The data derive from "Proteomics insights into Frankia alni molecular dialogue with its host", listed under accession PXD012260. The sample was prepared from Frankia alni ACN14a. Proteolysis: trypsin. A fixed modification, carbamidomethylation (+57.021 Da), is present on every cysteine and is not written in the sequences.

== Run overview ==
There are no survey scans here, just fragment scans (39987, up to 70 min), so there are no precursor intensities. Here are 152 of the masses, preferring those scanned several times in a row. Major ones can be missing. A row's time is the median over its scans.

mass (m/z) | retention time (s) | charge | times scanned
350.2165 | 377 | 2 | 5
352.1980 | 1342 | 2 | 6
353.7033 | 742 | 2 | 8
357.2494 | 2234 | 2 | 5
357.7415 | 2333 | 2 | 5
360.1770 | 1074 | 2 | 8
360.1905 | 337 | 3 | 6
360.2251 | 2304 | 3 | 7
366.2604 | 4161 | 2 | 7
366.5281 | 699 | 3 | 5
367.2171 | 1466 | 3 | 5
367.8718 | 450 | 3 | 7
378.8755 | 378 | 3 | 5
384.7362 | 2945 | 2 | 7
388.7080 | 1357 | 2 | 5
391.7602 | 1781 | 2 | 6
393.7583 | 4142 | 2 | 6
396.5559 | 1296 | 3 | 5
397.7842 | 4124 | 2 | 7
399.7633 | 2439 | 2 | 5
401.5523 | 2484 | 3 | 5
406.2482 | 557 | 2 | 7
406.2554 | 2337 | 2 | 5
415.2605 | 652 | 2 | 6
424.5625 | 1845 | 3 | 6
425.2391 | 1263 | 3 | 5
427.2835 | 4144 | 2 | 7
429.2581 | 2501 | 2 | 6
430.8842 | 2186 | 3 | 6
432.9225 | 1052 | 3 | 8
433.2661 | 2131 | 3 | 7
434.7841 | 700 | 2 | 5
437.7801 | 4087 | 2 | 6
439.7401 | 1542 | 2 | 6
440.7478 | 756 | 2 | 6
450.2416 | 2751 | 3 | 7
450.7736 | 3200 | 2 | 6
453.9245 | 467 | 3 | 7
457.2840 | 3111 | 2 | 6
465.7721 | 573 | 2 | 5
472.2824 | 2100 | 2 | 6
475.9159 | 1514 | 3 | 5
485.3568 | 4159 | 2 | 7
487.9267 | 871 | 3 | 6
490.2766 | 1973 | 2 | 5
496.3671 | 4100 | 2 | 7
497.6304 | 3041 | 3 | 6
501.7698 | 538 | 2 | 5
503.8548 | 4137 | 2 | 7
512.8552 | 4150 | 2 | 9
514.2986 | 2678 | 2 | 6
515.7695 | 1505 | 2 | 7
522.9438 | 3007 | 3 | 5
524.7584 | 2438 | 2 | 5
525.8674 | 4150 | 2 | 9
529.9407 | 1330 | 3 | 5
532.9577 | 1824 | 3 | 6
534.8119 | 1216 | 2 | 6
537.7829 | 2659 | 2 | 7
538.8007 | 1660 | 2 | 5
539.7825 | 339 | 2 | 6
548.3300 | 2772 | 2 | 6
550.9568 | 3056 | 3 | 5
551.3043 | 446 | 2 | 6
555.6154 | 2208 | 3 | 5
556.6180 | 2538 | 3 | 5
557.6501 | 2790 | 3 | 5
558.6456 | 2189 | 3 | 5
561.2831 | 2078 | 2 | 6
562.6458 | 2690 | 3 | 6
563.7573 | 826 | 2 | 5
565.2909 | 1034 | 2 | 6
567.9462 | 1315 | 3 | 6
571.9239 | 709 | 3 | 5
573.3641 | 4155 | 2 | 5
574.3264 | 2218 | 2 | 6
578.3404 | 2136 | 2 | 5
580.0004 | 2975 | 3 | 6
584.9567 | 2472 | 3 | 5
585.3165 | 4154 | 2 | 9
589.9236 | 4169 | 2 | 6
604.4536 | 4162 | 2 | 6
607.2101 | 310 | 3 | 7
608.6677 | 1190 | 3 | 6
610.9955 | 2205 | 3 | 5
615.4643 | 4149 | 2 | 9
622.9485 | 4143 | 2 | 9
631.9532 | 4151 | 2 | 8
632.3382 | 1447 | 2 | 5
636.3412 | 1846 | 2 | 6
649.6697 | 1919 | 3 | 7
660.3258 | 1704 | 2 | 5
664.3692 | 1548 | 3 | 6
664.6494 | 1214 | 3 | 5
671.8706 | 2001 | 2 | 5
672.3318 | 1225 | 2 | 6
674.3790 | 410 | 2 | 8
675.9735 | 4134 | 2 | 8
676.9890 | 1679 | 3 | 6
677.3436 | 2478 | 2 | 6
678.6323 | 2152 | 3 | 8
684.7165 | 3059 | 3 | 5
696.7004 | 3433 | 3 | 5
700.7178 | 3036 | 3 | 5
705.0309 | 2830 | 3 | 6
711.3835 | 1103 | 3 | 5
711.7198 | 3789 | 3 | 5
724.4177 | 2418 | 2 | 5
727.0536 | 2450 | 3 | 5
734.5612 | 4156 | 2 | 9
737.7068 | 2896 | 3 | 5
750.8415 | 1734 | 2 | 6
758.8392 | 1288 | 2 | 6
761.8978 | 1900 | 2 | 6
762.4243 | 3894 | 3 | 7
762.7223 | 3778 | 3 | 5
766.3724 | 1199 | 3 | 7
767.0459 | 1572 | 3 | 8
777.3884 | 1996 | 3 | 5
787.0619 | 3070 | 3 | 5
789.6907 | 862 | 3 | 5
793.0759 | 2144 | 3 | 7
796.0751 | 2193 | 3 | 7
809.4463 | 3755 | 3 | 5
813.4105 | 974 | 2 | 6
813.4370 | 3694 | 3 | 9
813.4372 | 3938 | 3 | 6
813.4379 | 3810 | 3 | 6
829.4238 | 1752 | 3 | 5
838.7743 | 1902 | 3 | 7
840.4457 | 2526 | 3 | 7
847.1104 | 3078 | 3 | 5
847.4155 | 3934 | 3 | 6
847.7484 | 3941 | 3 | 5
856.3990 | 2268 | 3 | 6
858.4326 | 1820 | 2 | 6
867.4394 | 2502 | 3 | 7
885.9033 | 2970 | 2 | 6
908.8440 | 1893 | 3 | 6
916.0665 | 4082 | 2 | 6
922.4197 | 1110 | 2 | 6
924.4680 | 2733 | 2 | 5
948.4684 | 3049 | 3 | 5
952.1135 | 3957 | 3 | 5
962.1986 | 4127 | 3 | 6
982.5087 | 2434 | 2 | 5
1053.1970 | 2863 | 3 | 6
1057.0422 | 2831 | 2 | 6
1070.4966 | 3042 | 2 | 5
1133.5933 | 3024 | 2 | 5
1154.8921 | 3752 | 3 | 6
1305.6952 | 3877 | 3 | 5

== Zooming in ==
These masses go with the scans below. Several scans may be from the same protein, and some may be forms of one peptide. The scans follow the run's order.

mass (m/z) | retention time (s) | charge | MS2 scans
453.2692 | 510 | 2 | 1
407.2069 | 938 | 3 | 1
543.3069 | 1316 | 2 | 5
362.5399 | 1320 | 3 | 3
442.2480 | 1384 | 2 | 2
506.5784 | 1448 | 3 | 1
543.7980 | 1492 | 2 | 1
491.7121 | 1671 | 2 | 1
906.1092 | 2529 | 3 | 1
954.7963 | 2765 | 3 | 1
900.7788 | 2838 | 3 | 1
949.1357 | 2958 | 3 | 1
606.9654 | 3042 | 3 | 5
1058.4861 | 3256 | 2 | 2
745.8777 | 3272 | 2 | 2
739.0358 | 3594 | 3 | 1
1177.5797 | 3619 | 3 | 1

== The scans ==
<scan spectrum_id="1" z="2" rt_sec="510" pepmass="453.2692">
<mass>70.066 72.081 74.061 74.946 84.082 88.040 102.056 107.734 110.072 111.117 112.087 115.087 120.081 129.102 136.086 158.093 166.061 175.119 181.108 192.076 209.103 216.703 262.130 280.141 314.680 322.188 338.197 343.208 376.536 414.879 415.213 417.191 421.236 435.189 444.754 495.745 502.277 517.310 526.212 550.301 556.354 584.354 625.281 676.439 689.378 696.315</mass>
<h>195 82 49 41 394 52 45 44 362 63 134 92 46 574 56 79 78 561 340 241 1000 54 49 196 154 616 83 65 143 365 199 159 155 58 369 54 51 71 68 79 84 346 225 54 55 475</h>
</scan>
Fragment annotation: 175.119 -> y1+ +R, 322.188 -> y2+ +F, 550.301 -> y4+ +VE, 584.354 -> b5+, 158.093 -> y1-NH3+, 689.378 -> y5-NH3+, 556.354 -> a5+, 444.754 -> parent-NH3++, 72.081 -> imm V, 84.082 -> imm K-NH3, 102.056 -> imm E, 112.087 -> imm R-NH3, 120.081 -> imm F
Ranked matches: {"AKRVEFR": "40%"}
Protein: Glutamine synthetase (glnA, Q0RFE4), if the peptide is right

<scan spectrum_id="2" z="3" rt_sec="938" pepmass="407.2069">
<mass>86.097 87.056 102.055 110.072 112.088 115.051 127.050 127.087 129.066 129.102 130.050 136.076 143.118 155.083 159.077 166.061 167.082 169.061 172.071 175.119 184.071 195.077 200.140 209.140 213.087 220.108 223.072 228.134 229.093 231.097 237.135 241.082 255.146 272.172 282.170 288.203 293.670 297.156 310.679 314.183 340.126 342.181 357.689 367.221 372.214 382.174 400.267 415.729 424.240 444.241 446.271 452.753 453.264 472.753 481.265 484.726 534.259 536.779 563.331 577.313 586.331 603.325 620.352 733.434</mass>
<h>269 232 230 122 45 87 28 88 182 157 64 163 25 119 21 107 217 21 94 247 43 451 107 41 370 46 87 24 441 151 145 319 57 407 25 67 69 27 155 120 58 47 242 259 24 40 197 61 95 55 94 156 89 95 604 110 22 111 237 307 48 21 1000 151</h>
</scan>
Fragment annotation: 175.119 -> y1+ +R, 272.172 -> y2+ +P, 400.267 -> y3+ +K, 563.331 -> y4+ +Y, 282.170 -> y4++, 620.352 -> y5+ +G, 310.679 -> y5++, 733.434 -> y6+ +L, 367.221 -> y6++, 424.240 -> y7++ +N, 452.753 -> y8++ +G, 481.265 -> y9++ +G, 255.146 -> y2-NH3+, 603.325 -> y5-NH3+, 415.729 -> y7-NH3++, 444.241 -> y8-NH3++, 472.753 -> y9-NH3++, 536.779 -> y10-H2O++, 241.082 -> b2-H2O+, 102.055 -> a1+, 231.097 -> a2+, 115.051 -> internal-GG, 172.071 -> internal-GN, 200.140 -> internal-NL-CO, 228.134 -> internal-NL, 229.093 -> internal-GGN, 86.097 -> imm L/I, 87.056 -> imm N, 112.088 -> imm R-NH3, 136.076 -> imm Y
Ranked matches: {"EEGGNLGYKPR": "99%"}
Protein: Glutamine synthetase (glnA, Q0RFE4)

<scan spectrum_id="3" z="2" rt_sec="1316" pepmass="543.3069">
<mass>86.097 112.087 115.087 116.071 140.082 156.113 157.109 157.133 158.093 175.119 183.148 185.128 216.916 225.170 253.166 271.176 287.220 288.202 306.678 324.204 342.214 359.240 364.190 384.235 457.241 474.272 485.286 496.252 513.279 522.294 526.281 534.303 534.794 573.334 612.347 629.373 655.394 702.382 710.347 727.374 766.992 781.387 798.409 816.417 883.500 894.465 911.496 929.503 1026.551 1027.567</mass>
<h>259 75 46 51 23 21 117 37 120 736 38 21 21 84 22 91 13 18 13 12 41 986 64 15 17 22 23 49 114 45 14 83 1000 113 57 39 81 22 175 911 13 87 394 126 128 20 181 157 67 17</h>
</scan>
Fragment annotation: 175.119 -> y1+ +R, 288.202 -> y2+ +I, 359.240 -> y3+ +A, 474.272 -> y4+ +D, 573.334 -> y5+ +V, 702.382 -> y6+ +E, 816.417 -> y7+ +N, 929.503 -> y8+ +L, 384.235 -> b3+ +RLN, 513.279 -> b4+ +E, 612.347 -> b5+ +V, 306.678 -> b5++, 727.374 -> b6+ +D, 364.190 -> b6++, 798.409 -> b7+ +A, 911.496 -> b8+ +I, 157.109 -> y1-H2O+, 158.093 -> y1-NH3+, 271.176 -> y2-NH3+, 342.214 -> y3-NH3+, 457.241 -> y4-NH3+, 253.166 -> b2-NH3+, 496.252 -> b4-NH3+, 710.347 -> b6-NH3+, 781.387 -> b7-NH3+, 894.465 -> b8-NH3+, 485.286 -> a4+, 883.500 -> a8+, 534.303 -> parent-H2O++, 534.794 -> parent-NH3++, 157.133 -> internal-AI-CO, 185.128 -> internal-AI, 86.097 -> imm L/I, 112.087 -> imm R-NH3
Ranked matches: {"RLNEVDAIR": "99%"}
Protein: Glutamine synthetase (glnA, Q0RFE4)

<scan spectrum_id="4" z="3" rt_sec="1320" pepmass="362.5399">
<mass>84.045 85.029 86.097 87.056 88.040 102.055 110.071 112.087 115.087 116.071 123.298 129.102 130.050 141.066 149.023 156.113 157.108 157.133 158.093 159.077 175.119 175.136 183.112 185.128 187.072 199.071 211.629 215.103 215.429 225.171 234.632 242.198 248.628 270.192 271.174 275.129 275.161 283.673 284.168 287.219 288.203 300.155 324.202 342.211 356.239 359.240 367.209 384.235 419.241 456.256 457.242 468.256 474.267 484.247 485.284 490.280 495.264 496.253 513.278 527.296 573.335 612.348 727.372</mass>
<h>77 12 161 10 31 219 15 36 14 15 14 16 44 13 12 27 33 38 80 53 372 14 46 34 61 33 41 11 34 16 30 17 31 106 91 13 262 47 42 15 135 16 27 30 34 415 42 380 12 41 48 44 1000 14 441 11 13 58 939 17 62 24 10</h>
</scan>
Same neutral mass as scan 3, at another charge and at about the same time. Shared peaks include that scan's b4+, b5+, b6+, y1+, y2+, y3+, y4+ and y5+.
Fragment annotation: 175.119 -> y1+ +R, 288.203 -> y2+ +I, 359.240 -> y3+ +A, 474.267 -> y4+ +D, 573.335 -> y5+ +V, 270.192 -> b2+ +RL, 384.235 -> b3+ +N, 513.278 -> b4+ +E, 612.348 -> b5+ +V, 727.372 -> b6+ +D, 456.256 -> b8++ +AI, 157.108 -> y1-H2O+, 158.093 -> y1-NH3+, 271.174 -> y2-NH3+, 342.211 -> y3-NH3+, 457.242 -> y4-NH3+, 367.209 -> b3-NH3+, 495.264 -> b4-H2O+, 496.253 -> b4-NH3+, 248.628 -> b4-NH3++, 242.198 -> a2+, 356.239 -> a3+, 485.284 -> a4+, 157.133 -> internal-AI-CO, 159.077 -> internal-DA-CO, 185.128 -> internal-AI, 187.072 -> internal-DA, 215.103 -> internal-VD, 300.155 -> internal-DAI, 84.045 -> imm E-H2O, 86.097 -> imm L/I, 87.056 -> imm N, 88.040 -> imm D, 102.055 -> imm E, 112.087 -> imm R-NH3
Ranked matches: {"RLNEVDAIR": "99%"}
Protein: Glutamine synthetase (glnA, Q0RFE4)

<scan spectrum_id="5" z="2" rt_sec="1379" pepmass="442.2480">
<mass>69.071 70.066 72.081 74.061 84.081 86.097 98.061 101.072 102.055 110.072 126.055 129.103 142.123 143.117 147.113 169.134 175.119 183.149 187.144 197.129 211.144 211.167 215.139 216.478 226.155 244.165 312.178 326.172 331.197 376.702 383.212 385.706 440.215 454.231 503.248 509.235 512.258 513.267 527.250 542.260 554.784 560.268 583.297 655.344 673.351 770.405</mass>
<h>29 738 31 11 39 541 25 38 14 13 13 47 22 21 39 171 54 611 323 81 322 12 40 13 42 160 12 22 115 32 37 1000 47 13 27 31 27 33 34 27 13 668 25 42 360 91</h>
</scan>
Fragment annotation: 147.113 -> y1+ +K, 244.165 -> y2+ +P, 331.197 -> y3+ +S, 503.248 -> y5+ +GD, 560.268 -> y6+ +G, 673.351 -> y7+ +L, 770.405 -> y8+ +P, 385.706 -> y8++, 211.144 -> b2+ +IP, 129.103 -> y1-H2O+, 226.155 -> y2-H2O+, 542.260 -> y6-H2O+, 655.344 -> y7-H2O+, 376.702 -> y8-H2O++, 183.149 -> a2+, 440.215 -> internal-PLGGD, 527.250 -> internal-PLGGDS, 70.066 -> imm P, 84.081 -> imm K-NH3, 86.097 -> imm L/I
Ranked matches: {"IPLGGDSPK": "99%"}
Protein: Glutamine synthetase (glnA, Q0RFE4)

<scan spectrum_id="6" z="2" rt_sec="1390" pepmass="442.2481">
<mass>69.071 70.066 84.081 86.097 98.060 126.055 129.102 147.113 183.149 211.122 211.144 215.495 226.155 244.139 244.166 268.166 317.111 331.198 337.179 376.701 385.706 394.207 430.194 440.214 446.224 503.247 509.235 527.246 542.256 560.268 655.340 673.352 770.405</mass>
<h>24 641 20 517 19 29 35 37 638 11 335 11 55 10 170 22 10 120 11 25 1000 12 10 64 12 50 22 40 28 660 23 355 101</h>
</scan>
The same precursor as scan 5 and at about the same time. Recurring here: scan 5's y1+, y2+, y3+, y5+, y6+, y7+, y8+ and y8++.
Fragment annotation: 147.113 -> y1+ +K, 244.166 -> y2+ +P, 331.198 -> y3+ +S, 446.224 -> y4+ +D, 503.247 -> y5+ +G, 560.268 -> y6+ +G, 673.352 -> y7+ +L, 337.179 -> y7++, 770.405 -> y8+ +P, 385.706 -> y8++, 211.144 -> b2+ +IP, 129.102 -> y1-H2O+, 226.155 -> y2-H2O+, 542.256 -> y6-H2O+, 655.340 -> y7-H2O+, 376.701 -> y8-H2O++, 183.149 -> a2+, 268.166 -> internal-PLG, 317.111 -> internal-GGDS, 440.214 -> internal-PLGGD, 527.246 -> internal-PLGGDS, 70.066 -> imm P, 84.081 -> imm K-NH3, 86.097 -> imm L/I
Ranked matches: {"IPLGGDSPK": "99%"}
Protein: Glutamine synthetase (glnA, Q0RFE4)

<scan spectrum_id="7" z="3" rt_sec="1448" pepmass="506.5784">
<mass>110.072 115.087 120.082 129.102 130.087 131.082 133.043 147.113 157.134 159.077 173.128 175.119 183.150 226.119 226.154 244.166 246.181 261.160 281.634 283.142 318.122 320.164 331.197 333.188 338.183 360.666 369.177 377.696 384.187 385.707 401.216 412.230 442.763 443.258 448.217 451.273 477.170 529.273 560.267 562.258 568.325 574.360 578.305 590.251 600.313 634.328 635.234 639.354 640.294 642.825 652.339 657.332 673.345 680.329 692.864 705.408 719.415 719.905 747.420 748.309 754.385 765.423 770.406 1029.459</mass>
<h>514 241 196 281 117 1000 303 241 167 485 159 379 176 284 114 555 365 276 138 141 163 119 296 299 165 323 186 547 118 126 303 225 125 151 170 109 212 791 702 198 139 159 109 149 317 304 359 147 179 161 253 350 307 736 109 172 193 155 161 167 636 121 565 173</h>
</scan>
Relative to scan 6, the neutral mass is about 634.23 Da heavier. Recurring here: scan 6's y1+, y2+, y3+, y6+, y7+, y8+ and y8++.
Fragment annotation: 147.113 -> y1+ +K, 244.166 -> y2+ +P, 331.197 -> y3+ +S, 560.267 -> y6+ +GGD, 673.345 -> y7+ +L, 770.406 -> y8+ +P, 385.707 -> y8++, 600.313 -> y11++ +CRI, 680.329 -> y12++ +C, 159.077 -> b2+ +SA, 635.234 -> b5+ +CCR, 318.122 -> b5++, 129.102 -> y1-H2O+, 130.087 -> y1-NH3+, 226.154 -> y2-H2O+, 131.082 -> a2+, 477.170 -> internal-CCR, 590.251 -> internal-CCRI, 133.043 -> imm C(cam)
Ranked matches: {"SACCRIPLGGDSPK": "99%"}
Protein: Glutamine synthetase (glnA, Q0RFE4)
Probable second peptide in the scan: VTHLNSLPQGAPER [z=3] - 175.119 -> y1+, 338.183 -> b3+, 401.216 -> y3+, 529.273 -> y5+, 652.339 -> b6+, 657.332 -> y6+, 754.385 -> y7+, 765.423 -> b7+

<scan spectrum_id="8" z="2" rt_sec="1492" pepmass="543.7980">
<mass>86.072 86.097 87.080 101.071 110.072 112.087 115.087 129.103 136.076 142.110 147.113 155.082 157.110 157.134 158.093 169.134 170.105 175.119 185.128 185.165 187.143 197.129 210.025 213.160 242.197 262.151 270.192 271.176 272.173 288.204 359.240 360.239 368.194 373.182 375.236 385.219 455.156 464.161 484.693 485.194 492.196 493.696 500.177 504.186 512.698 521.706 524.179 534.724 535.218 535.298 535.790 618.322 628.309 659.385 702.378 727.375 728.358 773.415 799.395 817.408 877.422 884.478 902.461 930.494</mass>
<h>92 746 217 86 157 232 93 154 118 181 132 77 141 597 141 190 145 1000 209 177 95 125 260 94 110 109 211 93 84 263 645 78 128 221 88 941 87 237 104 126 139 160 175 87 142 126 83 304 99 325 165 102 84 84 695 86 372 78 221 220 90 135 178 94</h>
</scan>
Relative to scan 3, the neutral mass is about 0.98 Da heavier. Recurring here: scan 3's y1+, y2+, y3+ and y6+. Moved by the same mass: that scan's b3+ to 385.219, b6+ to 728.358, b7+ to 799.395, y7+ to 817.408, y8+ to 930.494.
Fragment annotation: 175.119 -> y1+ +R, 288.204 -> y2+ +I, 359.240 -> y3+ +A, 702.378 -> y6+ +EVD, 817.408 -> y7+ +N[Deamidated], 930.494 -> y8+ +L, 270.192 -> b2+ +RL, 385.219 -> b3+ +N[Deamidated], 728.358 -> b6+ +EVD, 799.395 -> b7+ +A, 157.110 -> y1-H2O+, 158.093 -> y1-NH3+, 271.176 -> y2-NH3+, 368.194 -> b3-NH3+, 242.197 -> a2+, 157.134 -> internal-AI-CO, 185.128 -> internal-AI, 86.097 -> imm L/I, 112.087 -> imm R-NH3
Ranked matches: {"RLN[Deamidated]EVDAIR": "99%"}
Protein: Glutamine synthetase (glnA, Q0RFE4)

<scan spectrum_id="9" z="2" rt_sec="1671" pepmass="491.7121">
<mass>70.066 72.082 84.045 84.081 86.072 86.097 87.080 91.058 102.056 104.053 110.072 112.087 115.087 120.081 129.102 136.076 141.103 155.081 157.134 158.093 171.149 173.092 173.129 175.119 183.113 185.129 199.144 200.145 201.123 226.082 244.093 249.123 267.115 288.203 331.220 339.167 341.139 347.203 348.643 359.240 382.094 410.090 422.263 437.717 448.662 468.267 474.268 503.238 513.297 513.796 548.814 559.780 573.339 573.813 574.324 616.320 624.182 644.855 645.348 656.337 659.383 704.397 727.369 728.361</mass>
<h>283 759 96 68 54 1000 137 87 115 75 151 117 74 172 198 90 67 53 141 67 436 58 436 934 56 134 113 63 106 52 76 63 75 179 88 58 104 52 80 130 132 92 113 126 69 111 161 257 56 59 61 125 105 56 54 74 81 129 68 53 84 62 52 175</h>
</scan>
Compared with scan 4, the neutral mass is about 103.19 Da lighter. Shared peaks include that scan's y1+, y2+, y3+, y4+ and y5+. Shifted by that mass: scan 4's b4+ to 410.090 (b3+ here), b6+ to 624.182 (b5+ here).
Fragment annotation: 175.119 -> y1+ +R, 288.203 -> y2+ +I, 359.240 -> y3+ +A, 474.268 -> y4+ +D, 573.339 -> y5+ +V, 410.090 -> b3+ +LNE[Cation:Fe], 624.182 -> b5+ +VD, 158.093 -> y1-NH3+, 382.094 -> a3+, 72.082 -> imm V, 86.097 -> imm L/I, 112.087 -> imm R-NH3
Ranked matches: {"LNEVDAIR plus an iron(III) ion in place of three protons (+52.911 Da), site not determined": "90%"}
Protein: Glutamine synthetase (glnA, Q0RFE4)

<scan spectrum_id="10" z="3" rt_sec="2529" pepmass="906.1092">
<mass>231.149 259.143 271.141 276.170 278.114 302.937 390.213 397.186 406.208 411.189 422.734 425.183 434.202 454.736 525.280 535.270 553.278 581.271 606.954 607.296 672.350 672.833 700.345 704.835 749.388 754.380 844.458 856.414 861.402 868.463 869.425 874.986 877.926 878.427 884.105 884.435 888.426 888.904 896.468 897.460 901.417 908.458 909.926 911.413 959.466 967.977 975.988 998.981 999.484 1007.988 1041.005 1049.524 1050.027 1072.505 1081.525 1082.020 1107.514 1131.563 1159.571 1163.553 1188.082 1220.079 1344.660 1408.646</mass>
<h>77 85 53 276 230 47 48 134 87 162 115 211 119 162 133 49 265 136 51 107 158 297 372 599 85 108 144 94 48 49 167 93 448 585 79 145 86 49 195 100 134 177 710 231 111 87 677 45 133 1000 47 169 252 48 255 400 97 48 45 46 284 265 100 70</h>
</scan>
Fragment annotation: 908.458 -> y7+, 454.736 -> y7++, 1408.646 -> y11+, 704.835 -> y11++, 861.402 -> y14++ +PTD, 909.926 -> y15++ +P, 959.466 -> y16++ +V, 1007.988 -> y17++ +P, 1081.525 -> y18++ +F, 856.414 -> y22+++, 276.170 -> b2+ +FK, 390.213 -> b4+ +GG, 553.278 -> b5+ +Y, 700.345 -> b6+ +F, 896.468 -> b8+ +PV, 1220.079 -> b21++, 422.734 -> y7-CH4SO++, 1107.514 -> y9-NH3+, 1344.660 -> y11-CH4SO+, 672.833 -> y11-CH4SO++, 877.926 -> y15-CH4SO++, 901.417 -> y15-NH3++, 975.988 -> y17-CH4SO++, 998.981 -> y17-H2O++, 999.484 -> y17-NH3++, 1049.524 -> y18-CH4SO++, 1072.505 -> y18-H2O++, 259.143 -> b2-NH3+, 535.270 -> b5-H2O+, 525.280 -> a5+, 672.350 -> a6+, 884.105 -> parent-CH4SO+++, 278.114 -> internal-GGY, 406.208 -> internal-KGGY, 411.189 -> internal-PPTD, 425.183 -> internal-GGYF, 878.427 -> y15-CH4SO++ iso1, 884.435 -> parent-CH4SO+++ iso1, 1050.027 -> y18-CH4SO++ iso1, 1082.020 -> y18++ iso1
Ranked matches: {"FKGGYFPVPPTDHFTDLRSEM[Oxidation]TR as its M+2 isotope": "99%"}
Protein: Glutamine synthetase (glnA, Q0RFE4)

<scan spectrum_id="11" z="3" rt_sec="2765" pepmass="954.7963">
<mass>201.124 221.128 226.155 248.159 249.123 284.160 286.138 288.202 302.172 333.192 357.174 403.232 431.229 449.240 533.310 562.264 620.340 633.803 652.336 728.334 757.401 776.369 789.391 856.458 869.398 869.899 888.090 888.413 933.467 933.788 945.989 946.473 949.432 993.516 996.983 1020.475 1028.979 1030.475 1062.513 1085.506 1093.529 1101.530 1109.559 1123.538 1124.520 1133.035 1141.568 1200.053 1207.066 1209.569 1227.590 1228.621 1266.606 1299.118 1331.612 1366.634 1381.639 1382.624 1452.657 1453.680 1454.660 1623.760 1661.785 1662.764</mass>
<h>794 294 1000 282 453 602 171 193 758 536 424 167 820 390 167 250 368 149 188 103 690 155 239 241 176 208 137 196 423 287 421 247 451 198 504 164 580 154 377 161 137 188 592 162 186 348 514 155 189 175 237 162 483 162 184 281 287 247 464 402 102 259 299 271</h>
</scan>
Fragment annotation: 333.192 -> y2+ +WK, 533.310 -> y4+ +SL, 620.340 -> y5+ +S, 757.401 -> y6+ +H, 856.458 -> y7+ +V, 993.516 -> y8+ +H, 728.334 -> y13++, 1028.979 -> y18++, 1141.568 -> y20++ +PK, 1207.066 -> y21++ +M, 201.124 -> b2+ +TV, 302.172 -> b3+ +T, 449.240 -> b4+ +F, 789.391 -> b14++, 1123.538 -> y9-NH3+, 1266.606 -> y11-H2O+, 633.803 -> y11-H2O++, 996.983 -> y18-CH4SO++, 1020.475 -> y18-NH3++, 1109.559 -> y20-CH4SO++, 1133.035 -> y20-NH3++, 284.160 -> b3-H2O+, 431.229 -> b4-H2O+, 562.264 -> b5-H2O+, 1200.053 -> b22-NH3++, 221.128 -> internal-TF-CO, 226.155 -> internal-PK, 249.123 -> internal-TF
Ranked matches: {"TVTFMPKPLFEDNGSGM[Oxidation]HVHSSLWK as its M+1 isotope": "99%"}
Protein: Glutamine synthetase (glnA, Q0RFE4)

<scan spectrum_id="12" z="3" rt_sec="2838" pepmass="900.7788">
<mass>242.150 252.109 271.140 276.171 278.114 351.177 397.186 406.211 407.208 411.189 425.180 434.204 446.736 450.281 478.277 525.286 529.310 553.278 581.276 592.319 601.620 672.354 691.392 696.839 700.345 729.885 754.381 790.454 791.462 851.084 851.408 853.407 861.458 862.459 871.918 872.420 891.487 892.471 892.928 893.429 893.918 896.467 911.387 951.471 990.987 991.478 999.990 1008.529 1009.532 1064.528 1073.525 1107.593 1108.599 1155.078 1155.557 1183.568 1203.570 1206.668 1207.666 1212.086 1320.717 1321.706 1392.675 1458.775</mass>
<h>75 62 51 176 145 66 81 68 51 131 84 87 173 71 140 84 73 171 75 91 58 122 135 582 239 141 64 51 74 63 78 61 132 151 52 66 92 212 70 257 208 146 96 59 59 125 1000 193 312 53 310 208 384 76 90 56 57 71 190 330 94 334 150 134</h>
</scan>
Fragment annotation: 407.208 -> y3+ +MTR, 892.471 -> y7+, 446.736 -> y7++, 1392.675 -> y11+, 696.839 -> y11++, 853.407 -> y14++ +PTD, 951.471 -> y16++ +VP, 999.990 -> y17++ +P, 1073.525 -> y18++ +F, 1183.568 -> y20++ +GY, 851.084 -> y22+++ +KG, 276.171 -> b2+ +FK, 553.278 -> b5+ +GGY, 700.345 -> b6+ +F, 896.467 -> b8+ +PV, 1212.086 -> b21++, 892.928 -> y15-H2O++, 893.429 -> y15-NH3++, 990.987 -> y17-H2O++, 991.478 -> y17-NH3++, 1064.528 -> y18-H2O++, 1203.570 -> b21-NH3++, 525.286 -> a5+, 672.354 -> a6+, 278.114 -> internal-GGY, 406.211 -> internal-KGGY, 411.189 -> internal-PPTD, 425.180 -> internal-GGYF
Ranked matches: {"FKGGYFPVPPTDHFTDLRSEMTR as its M+2 isotope": "99%"}
Protein: Glutamine synthetase (glnA, Q0RFE4)

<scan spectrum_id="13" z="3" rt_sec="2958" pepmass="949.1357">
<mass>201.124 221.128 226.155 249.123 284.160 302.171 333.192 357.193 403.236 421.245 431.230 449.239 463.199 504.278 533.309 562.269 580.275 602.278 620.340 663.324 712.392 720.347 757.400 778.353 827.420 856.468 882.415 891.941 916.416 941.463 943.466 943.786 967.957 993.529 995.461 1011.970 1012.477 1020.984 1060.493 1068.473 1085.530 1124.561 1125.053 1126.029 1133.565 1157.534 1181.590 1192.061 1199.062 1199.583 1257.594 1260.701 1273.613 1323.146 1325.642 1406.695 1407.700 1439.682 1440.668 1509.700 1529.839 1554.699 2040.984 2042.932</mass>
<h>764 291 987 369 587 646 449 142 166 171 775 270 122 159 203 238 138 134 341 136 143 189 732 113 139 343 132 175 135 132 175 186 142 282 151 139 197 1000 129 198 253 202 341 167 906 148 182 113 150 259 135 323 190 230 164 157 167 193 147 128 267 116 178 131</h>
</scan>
Fragment annotation: 333.192 -> y2+ +WK, 533.309 -> y4+ +SL, 620.340 -> y5+ +S, 757.400 -> y6+ +H, 856.468 -> y7+ +V, 993.529 -> y8+ +H, 1124.561 -> y9+ +M, 1181.590 -> y10+ +G, 1325.642 -> y12+ +GS, 663.324 -> y12++, 1439.682 -> y13+ +N, 720.347 -> y13++, 1554.699 -> y14+ +D, 1020.984 -> y18++, 1133.565 -> y20++ +PK, 1323.146 -> y23++ +TFM, 201.124 -> b2+ +TV, 302.171 -> b3+ +T, 449.239 -> b4+ +F, 580.275 -> b5+ +M, 1406.695 -> b12+, 995.461 -> b18++, 1011.970 -> y18-H2O++, 1012.477 -> y18-NH3++, 1125.053 -> y20-NH3++, 284.160 -> b3-H2O+, 431.230 -> b4-H2O+, 562.269 -> b5-H2O+, 421.245 -> a4+, 943.466 -> parent-NH3+++, 221.128 -> internal-TF-CO, 226.155 -> internal-PK, 249.123 -> internal-TF, 357.193 -> internal-MPK, 602.278 -> internal-PLFED, 1407.700 -> b12+ iso1
Ranked matches: {"TVTFMPKPLFEDNGSGMHVHSSLWK": "99%"}
Protein: Glutamine synthetase (glnA, Q0RFE4)

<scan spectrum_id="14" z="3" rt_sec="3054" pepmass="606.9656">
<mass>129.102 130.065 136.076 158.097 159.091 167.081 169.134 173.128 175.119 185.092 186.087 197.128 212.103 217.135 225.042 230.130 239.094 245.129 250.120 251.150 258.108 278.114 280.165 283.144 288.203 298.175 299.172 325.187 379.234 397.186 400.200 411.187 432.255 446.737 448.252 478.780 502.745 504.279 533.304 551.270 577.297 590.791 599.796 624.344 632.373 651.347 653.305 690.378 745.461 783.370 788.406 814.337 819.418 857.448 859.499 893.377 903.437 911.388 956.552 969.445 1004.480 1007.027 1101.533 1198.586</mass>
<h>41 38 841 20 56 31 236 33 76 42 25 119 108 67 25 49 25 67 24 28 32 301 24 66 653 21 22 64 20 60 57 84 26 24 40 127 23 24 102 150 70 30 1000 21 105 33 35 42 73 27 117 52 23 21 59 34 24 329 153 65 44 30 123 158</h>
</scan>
Fragment annotation: 175.119 -> y1+ +R, 288.203 -> y2+ +L, 504.279 -> y4+ +TD, 651.347 -> y5+ +F, 788.406 -> y6+ +H, 903.437 -> y7+ +D, 1004.480 -> y8+ +T, 502.745 -> y8++, 1101.533 -> y9+ +P, 551.270 -> y9++, 1198.586 -> y10+ +P, 599.796 -> y10++, 278.114 -> b3+ +GGY, 590.791 -> y10-H2O++, 250.120 -> a3+, 169.134 -> internal-PV-CO, 197.128 -> internal-PV, 217.135 -> internal-FP-CO, 245.129 -> internal-FP, 411.187 -> internal-PPTD, 136.076 -> imm Y
Ranked matches: {"GGYFPVPPTDHFTDLR": "99%"}
Protein: Glutamine synthetase (glnA, Q0RFE4)

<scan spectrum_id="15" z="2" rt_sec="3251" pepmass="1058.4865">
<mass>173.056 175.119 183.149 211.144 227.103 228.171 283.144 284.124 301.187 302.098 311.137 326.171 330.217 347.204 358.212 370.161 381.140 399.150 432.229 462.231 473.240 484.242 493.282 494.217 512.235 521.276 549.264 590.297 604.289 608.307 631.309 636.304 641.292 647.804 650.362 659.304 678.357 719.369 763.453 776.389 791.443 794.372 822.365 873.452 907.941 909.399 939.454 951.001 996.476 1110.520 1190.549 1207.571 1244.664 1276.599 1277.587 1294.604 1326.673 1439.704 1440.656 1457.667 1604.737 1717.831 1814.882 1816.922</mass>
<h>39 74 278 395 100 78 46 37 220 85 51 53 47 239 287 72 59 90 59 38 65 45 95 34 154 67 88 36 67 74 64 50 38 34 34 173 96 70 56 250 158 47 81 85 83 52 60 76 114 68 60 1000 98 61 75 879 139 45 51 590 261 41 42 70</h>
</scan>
Fragment annotation: 175.119 -> y1+ +R, 347.204 -> y3+ +TA, 462.231 -> y4+ +D, 549.264 -> y5+ +S, 719.369 -> y7+ +GL, 776.389 -> y8+ +G, 939.454 -> y9+ +Y, 996.476 -> y10+ +G, 1110.520 -> y11+ +N, 1207.571 -> y12+ +P, 604.289 -> y12++, 1294.604 -> y13+ +S, 647.804 -> y13++, 1457.667 -> y14+ +Y, 1604.737 -> y15+ +F, 1717.831 -> y16+ +L, 1814.882 -> y17+ +P, 907.941 -> y17++, 173.056 -> b2+ +DG, 302.098 -> b3+ +E, 399.150 -> b4+ +P, 512.235 -> b5+ +L, 659.304 -> b6+ +F, 822.365 -> b7+ +Y, 909.399 -> b8+ +S, 1190.549 -> y12-NH3+, 1276.599 -> y13-H2O+, 1277.587 -> y13-NH3+, 381.140 -> b4-H2O+, 641.292 -> b6-H2O+, 484.242 -> a5+, 631.309 -> a6+, 794.372 -> a7+, 183.149 -> internal-PL-CO, 211.144 -> internal-PL, 227.103 -> internal-EP, 283.144 -> internal-FY-CO, 284.124 -> internal-GEP, 311.137 -> internal-FY, 358.212 -> internal-PLF, 521.276 -> internal-PLFY, 608.307 -> internal-PLFYS
Ranked matches: {"DGEPLFYSPNGYGGLSDTAR": "99%"}
Protein: Glutamine synthetase (glnA, Q0RFE4)

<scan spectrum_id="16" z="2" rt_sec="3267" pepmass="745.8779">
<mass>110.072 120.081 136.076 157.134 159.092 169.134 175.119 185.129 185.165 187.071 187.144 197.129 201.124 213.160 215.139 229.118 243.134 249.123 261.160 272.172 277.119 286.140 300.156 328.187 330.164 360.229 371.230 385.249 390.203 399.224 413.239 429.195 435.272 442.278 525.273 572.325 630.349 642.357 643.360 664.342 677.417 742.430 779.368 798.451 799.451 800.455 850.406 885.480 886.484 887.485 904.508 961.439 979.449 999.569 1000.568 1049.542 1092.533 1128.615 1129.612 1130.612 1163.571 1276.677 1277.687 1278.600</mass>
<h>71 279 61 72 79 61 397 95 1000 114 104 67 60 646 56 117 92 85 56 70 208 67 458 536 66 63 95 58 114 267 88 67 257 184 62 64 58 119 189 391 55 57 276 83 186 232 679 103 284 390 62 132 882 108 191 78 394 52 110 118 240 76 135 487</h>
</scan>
Fragment annotation: 175.119 -> y1+ +R, 435.272 -> y3+ +FL, 664.342 -> y5+ +ND, 779.368 -> y6+ +D, 850.406 -> y7+ +A, 979.449 -> y8+ +E, 1092.533 -> y9+ +L, 1163.571 -> y10+ +A, 1278.600 -> y11+ +D, 213.160 -> b2+ +VL, 328.187 -> b3+ +D, 399.224 -> b4+ +A, 961.439 -> y8-H2O+, 185.165 -> a2+, 371.230 -> a4+, 157.134 -> internal-AL-CO, 185.129 -> internal-AL, 187.071 -> internal-DA, 201.124 -> internal-LD-CO, 215.139 -> internal-LE-CO, 229.118 -> internal-LD, 243.134 -> internal-LE, 261.160 -> internal-FL, 300.156 -> internal-LDA, 413.239 -> internal-LDAL, 120.081 -> imm F
Ranked matches: {"VLDALEADNDFLR": "99%"}
Protein: Glutamine synthetase (glnA, Q0RFE4)

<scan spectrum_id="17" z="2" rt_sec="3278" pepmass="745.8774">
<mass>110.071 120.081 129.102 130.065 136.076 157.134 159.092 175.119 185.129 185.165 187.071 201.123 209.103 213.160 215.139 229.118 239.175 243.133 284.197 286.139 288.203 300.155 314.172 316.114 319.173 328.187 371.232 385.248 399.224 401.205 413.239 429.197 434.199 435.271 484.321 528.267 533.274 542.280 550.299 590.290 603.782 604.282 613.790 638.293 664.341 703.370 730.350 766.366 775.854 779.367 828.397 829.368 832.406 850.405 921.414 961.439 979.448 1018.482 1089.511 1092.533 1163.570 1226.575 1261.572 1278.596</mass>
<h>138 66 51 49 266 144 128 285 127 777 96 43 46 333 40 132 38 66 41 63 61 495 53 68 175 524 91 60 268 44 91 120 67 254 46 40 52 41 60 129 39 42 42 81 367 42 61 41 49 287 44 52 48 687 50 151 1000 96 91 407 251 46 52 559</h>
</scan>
The same precursor as scan 16 and at about the same time. The peaks in common include scan 16's y3+, y5+, y6+, y7+, y8+, y9+, y10+ and y11+.
Fragment annotation: 175.119 -> y1+ +R, 288.203 -> y2+ +L, 435.271 -> y3+ +F, 550.299 -> y4+ +D, 664.341 -> y5+ +N, 779.367 -> y6+ +D, 850.405 -> y7+ +A, 979.448 -> y8+ +E, 1092.533 -> y9+ +L, 1163.570 -> y10+ +A, 1278.596 -> y11+ +D, 213.160 -> b2+ +VL, 328.187 -> b3+ +D, 399.224 -> b4+ +A, 533.274 -> y4-NH3+, 961.439 -> y8-H2O+, 1261.572 -> y11-NH3+, 185.165 -> a2+, 371.232 -> a4+, 157.134 -> internal-AL-CO, 185.129 -> internal-AL, 187.071 -> internal-DA, 201.123 -> internal-LD-CO, 215.139 -> internal-LE-CO, 229.118 -> internal-LD, 243.133 -> internal-LE, 300.155 -> internal-LDA, 314.172 -> internal-ALE, 316.114 -> internal-EAD, 413.239 -> internal-LDAL, 429.197 -> internal-DALE, 120.081 -> imm F
Ranked matches: {"VLDALEADNDFLR": "99%"}
Protein: Glutamine synthetase (glnA, Q0RFE4)

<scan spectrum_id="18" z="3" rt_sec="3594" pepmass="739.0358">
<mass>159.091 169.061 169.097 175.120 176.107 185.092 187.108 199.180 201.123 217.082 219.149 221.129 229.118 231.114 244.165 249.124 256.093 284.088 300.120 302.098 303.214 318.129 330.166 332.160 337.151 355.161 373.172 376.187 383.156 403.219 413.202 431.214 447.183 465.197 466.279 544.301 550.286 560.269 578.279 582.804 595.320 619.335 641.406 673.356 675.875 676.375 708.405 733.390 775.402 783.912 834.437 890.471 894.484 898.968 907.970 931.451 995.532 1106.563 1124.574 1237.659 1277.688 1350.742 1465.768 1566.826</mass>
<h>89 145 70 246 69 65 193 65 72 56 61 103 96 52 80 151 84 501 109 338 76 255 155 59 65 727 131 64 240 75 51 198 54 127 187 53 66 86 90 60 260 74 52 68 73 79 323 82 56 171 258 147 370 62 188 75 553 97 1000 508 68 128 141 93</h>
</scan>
Fragment annotation: 175.120 -> y1+ +R, 303.214 -> y2+ +K, 466.279 -> y3+ +Y, 595.320 -> y4+ +E, 708.405 -> y5+ +L, 894.484 -> y6+ +W, 995.532 -> y7+ +T, 1124.574 -> y8+ +E, 1237.659 -> y9+ +I, 619.335 -> y9++, 1350.742 -> y10+ +L, 675.875 -> y10++, 1465.768 -> y11+ +D, 733.390 -> y11++, 1566.826 -> y12+ +T, 783.912 -> y12++, 834.437 -> y13++ +T, 907.970 -> y14++ +F, 302.098 -> b3+ +EGD, 1106.563 -> y8-H2O+, 775.402 -> y12-NH3++, 898.968 -> y14-H2O++, 169.061 -> b2-H2O+, 284.088 -> b3-H2O+, 383.156 -> b4-H2O+, 201.123 -> internal-DL-CO, 217.082 -> internal-TD, 221.129 -> internal-FT-CO, 229.118 -> internal-DL, 231.114 -> internal-FT-H2O, 249.124 -> internal-FT, 300.120 -> internal-TTD-H2O, 318.129 -> internal-TTD, 330.166 -> internal-TDL, 431.214 -> internal-TTDL, 465.197 -> internal-FTTD, 159.091 -> imm W, 676.375 -> y10++ iso1
Ranked matches: {"EGDVFTTDLIETWLEYKR": "99%"}
Protein: Glutamine synthetase (glnA, Q0RFE4)

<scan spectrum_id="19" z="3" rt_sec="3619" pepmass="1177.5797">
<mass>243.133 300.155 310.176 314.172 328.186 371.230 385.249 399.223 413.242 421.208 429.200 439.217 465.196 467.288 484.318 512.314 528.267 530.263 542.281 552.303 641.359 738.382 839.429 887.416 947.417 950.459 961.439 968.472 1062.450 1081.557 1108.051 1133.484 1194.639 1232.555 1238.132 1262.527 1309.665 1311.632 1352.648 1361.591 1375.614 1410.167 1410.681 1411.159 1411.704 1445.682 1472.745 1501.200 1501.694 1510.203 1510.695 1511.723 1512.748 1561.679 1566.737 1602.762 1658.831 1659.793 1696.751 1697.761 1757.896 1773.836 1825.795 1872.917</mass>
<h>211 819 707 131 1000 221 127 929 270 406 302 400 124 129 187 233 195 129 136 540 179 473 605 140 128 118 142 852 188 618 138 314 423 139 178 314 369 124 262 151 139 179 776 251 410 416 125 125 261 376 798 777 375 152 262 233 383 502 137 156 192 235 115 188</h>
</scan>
Fragment annotation: 310.176 -> y2+ +YK, 439.217 -> y3+ +E, 552.303 -> y4+ +L, 738.382 -> y5+ +W, 839.429 -> y6+ +T, 968.472 -> y7+ +E, 1081.557 -> y8+ +I, 1194.639 -> y9+ +L, 1309.665 -> y10+ +D, 1757.896 -> y14+, 1108.051 -> y18++, 1238.132 -> y20++ +FL, 1352.648 -> y22++ +ND, 1410.167 -> y23++ +D, 1445.682 -> y24++ +A, 1510.203 -> y25++ +E, 1566.737 -> y26++ +L, 1659.793 -> y28++ +DA, 328.186 -> b3+ +VLD, 399.223 -> b4+ +A, 512.314 -> b5+ +L, 641.359 -> b6+ +E, 1472.745 -> b13+, 1773.836 -> b16+ +EGD, 887.416 -> b16++, 1872.917 -> b17+ +V, 421.208 -> y3-H2O+, 950.459 -> y7-H2O+, 1501.200 -> y25-H2O++, 1501.694 -> y25-NH3++, 1602.762 -> b28-NH3++, 371.230 -> a4+, 243.133 -> internal-LE, 300.155 -> internal-LDA, 314.172 -> internal-ALE, 413.242 -> internal-LDAL, 429.200 -> internal-DALE, 465.196 -> internal-FTTD, 530.263 -> internal-IETW, 1510.695 -> y25++ iso1
Ranked matches: {"VLDALEADNDFLREGDVFTTDLIETWLEYK": "99%"}
Protein: Glutamine synthetase (glnA, Q0RFE4)

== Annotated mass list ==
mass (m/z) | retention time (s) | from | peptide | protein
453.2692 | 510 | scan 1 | AKRVEFR (only a guess) | glnA, if the peptide is right
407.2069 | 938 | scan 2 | EEGGNLGYKPR | glnA
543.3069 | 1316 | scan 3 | RLNEVDAIR | glnA
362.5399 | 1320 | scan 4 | RLNEVDAIR | glnA
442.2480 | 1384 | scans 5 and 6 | IPLGGDSPK | glnA
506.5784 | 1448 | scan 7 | SACCRIPLGGDSPK | glnA
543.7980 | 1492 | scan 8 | RLN[Deamidated]EVDAIR | glnA
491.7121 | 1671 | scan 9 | LNEVDAIR + an iron(III) ion in place of three protons (+52.911 Da) (site open) | glnA
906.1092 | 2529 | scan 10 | FKGGYFPVPPTDHFTDLRSEM[Oxidation]TR as its M+2 isotope | glnA
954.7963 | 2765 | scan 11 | TVTFMPKPLFEDNGSGM[Oxidation]HVHSSLWK as its M+1 isotope | glnA
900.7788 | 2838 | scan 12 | FKGGYFPVPPTDHFTDLRSEMTR as its M+2 isotope | glnA
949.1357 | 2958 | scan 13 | TVTFMPKPLFEDNGSGMHVHSSLWK | glnA
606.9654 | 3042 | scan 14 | GGYFPVPPTDHFTDLR | glnA
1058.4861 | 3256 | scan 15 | DGEPLFYSPNGYGGLSDTAR | glnA
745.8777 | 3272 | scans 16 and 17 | VLDALEADNDFLR | glnA
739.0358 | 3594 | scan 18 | EGDVFTTDLIETWLEYKR | glnA
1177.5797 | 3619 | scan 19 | VLDALEADNDFLREGDVFTTDLIETWLEYK | glnA

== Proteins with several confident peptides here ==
- Scans 2, 3, 4, 5, 6, 7, 8, 9, 10, 11, 12, 13, 14, 15, 16, 17, 18 and 19: 12 peptides of Glutamine synthetase (glnA, Q0RFE4). These scans cover residues 167-200, 255-299, 344-357 and 422-460 of its 474 residues. Scan 1 may belong here too.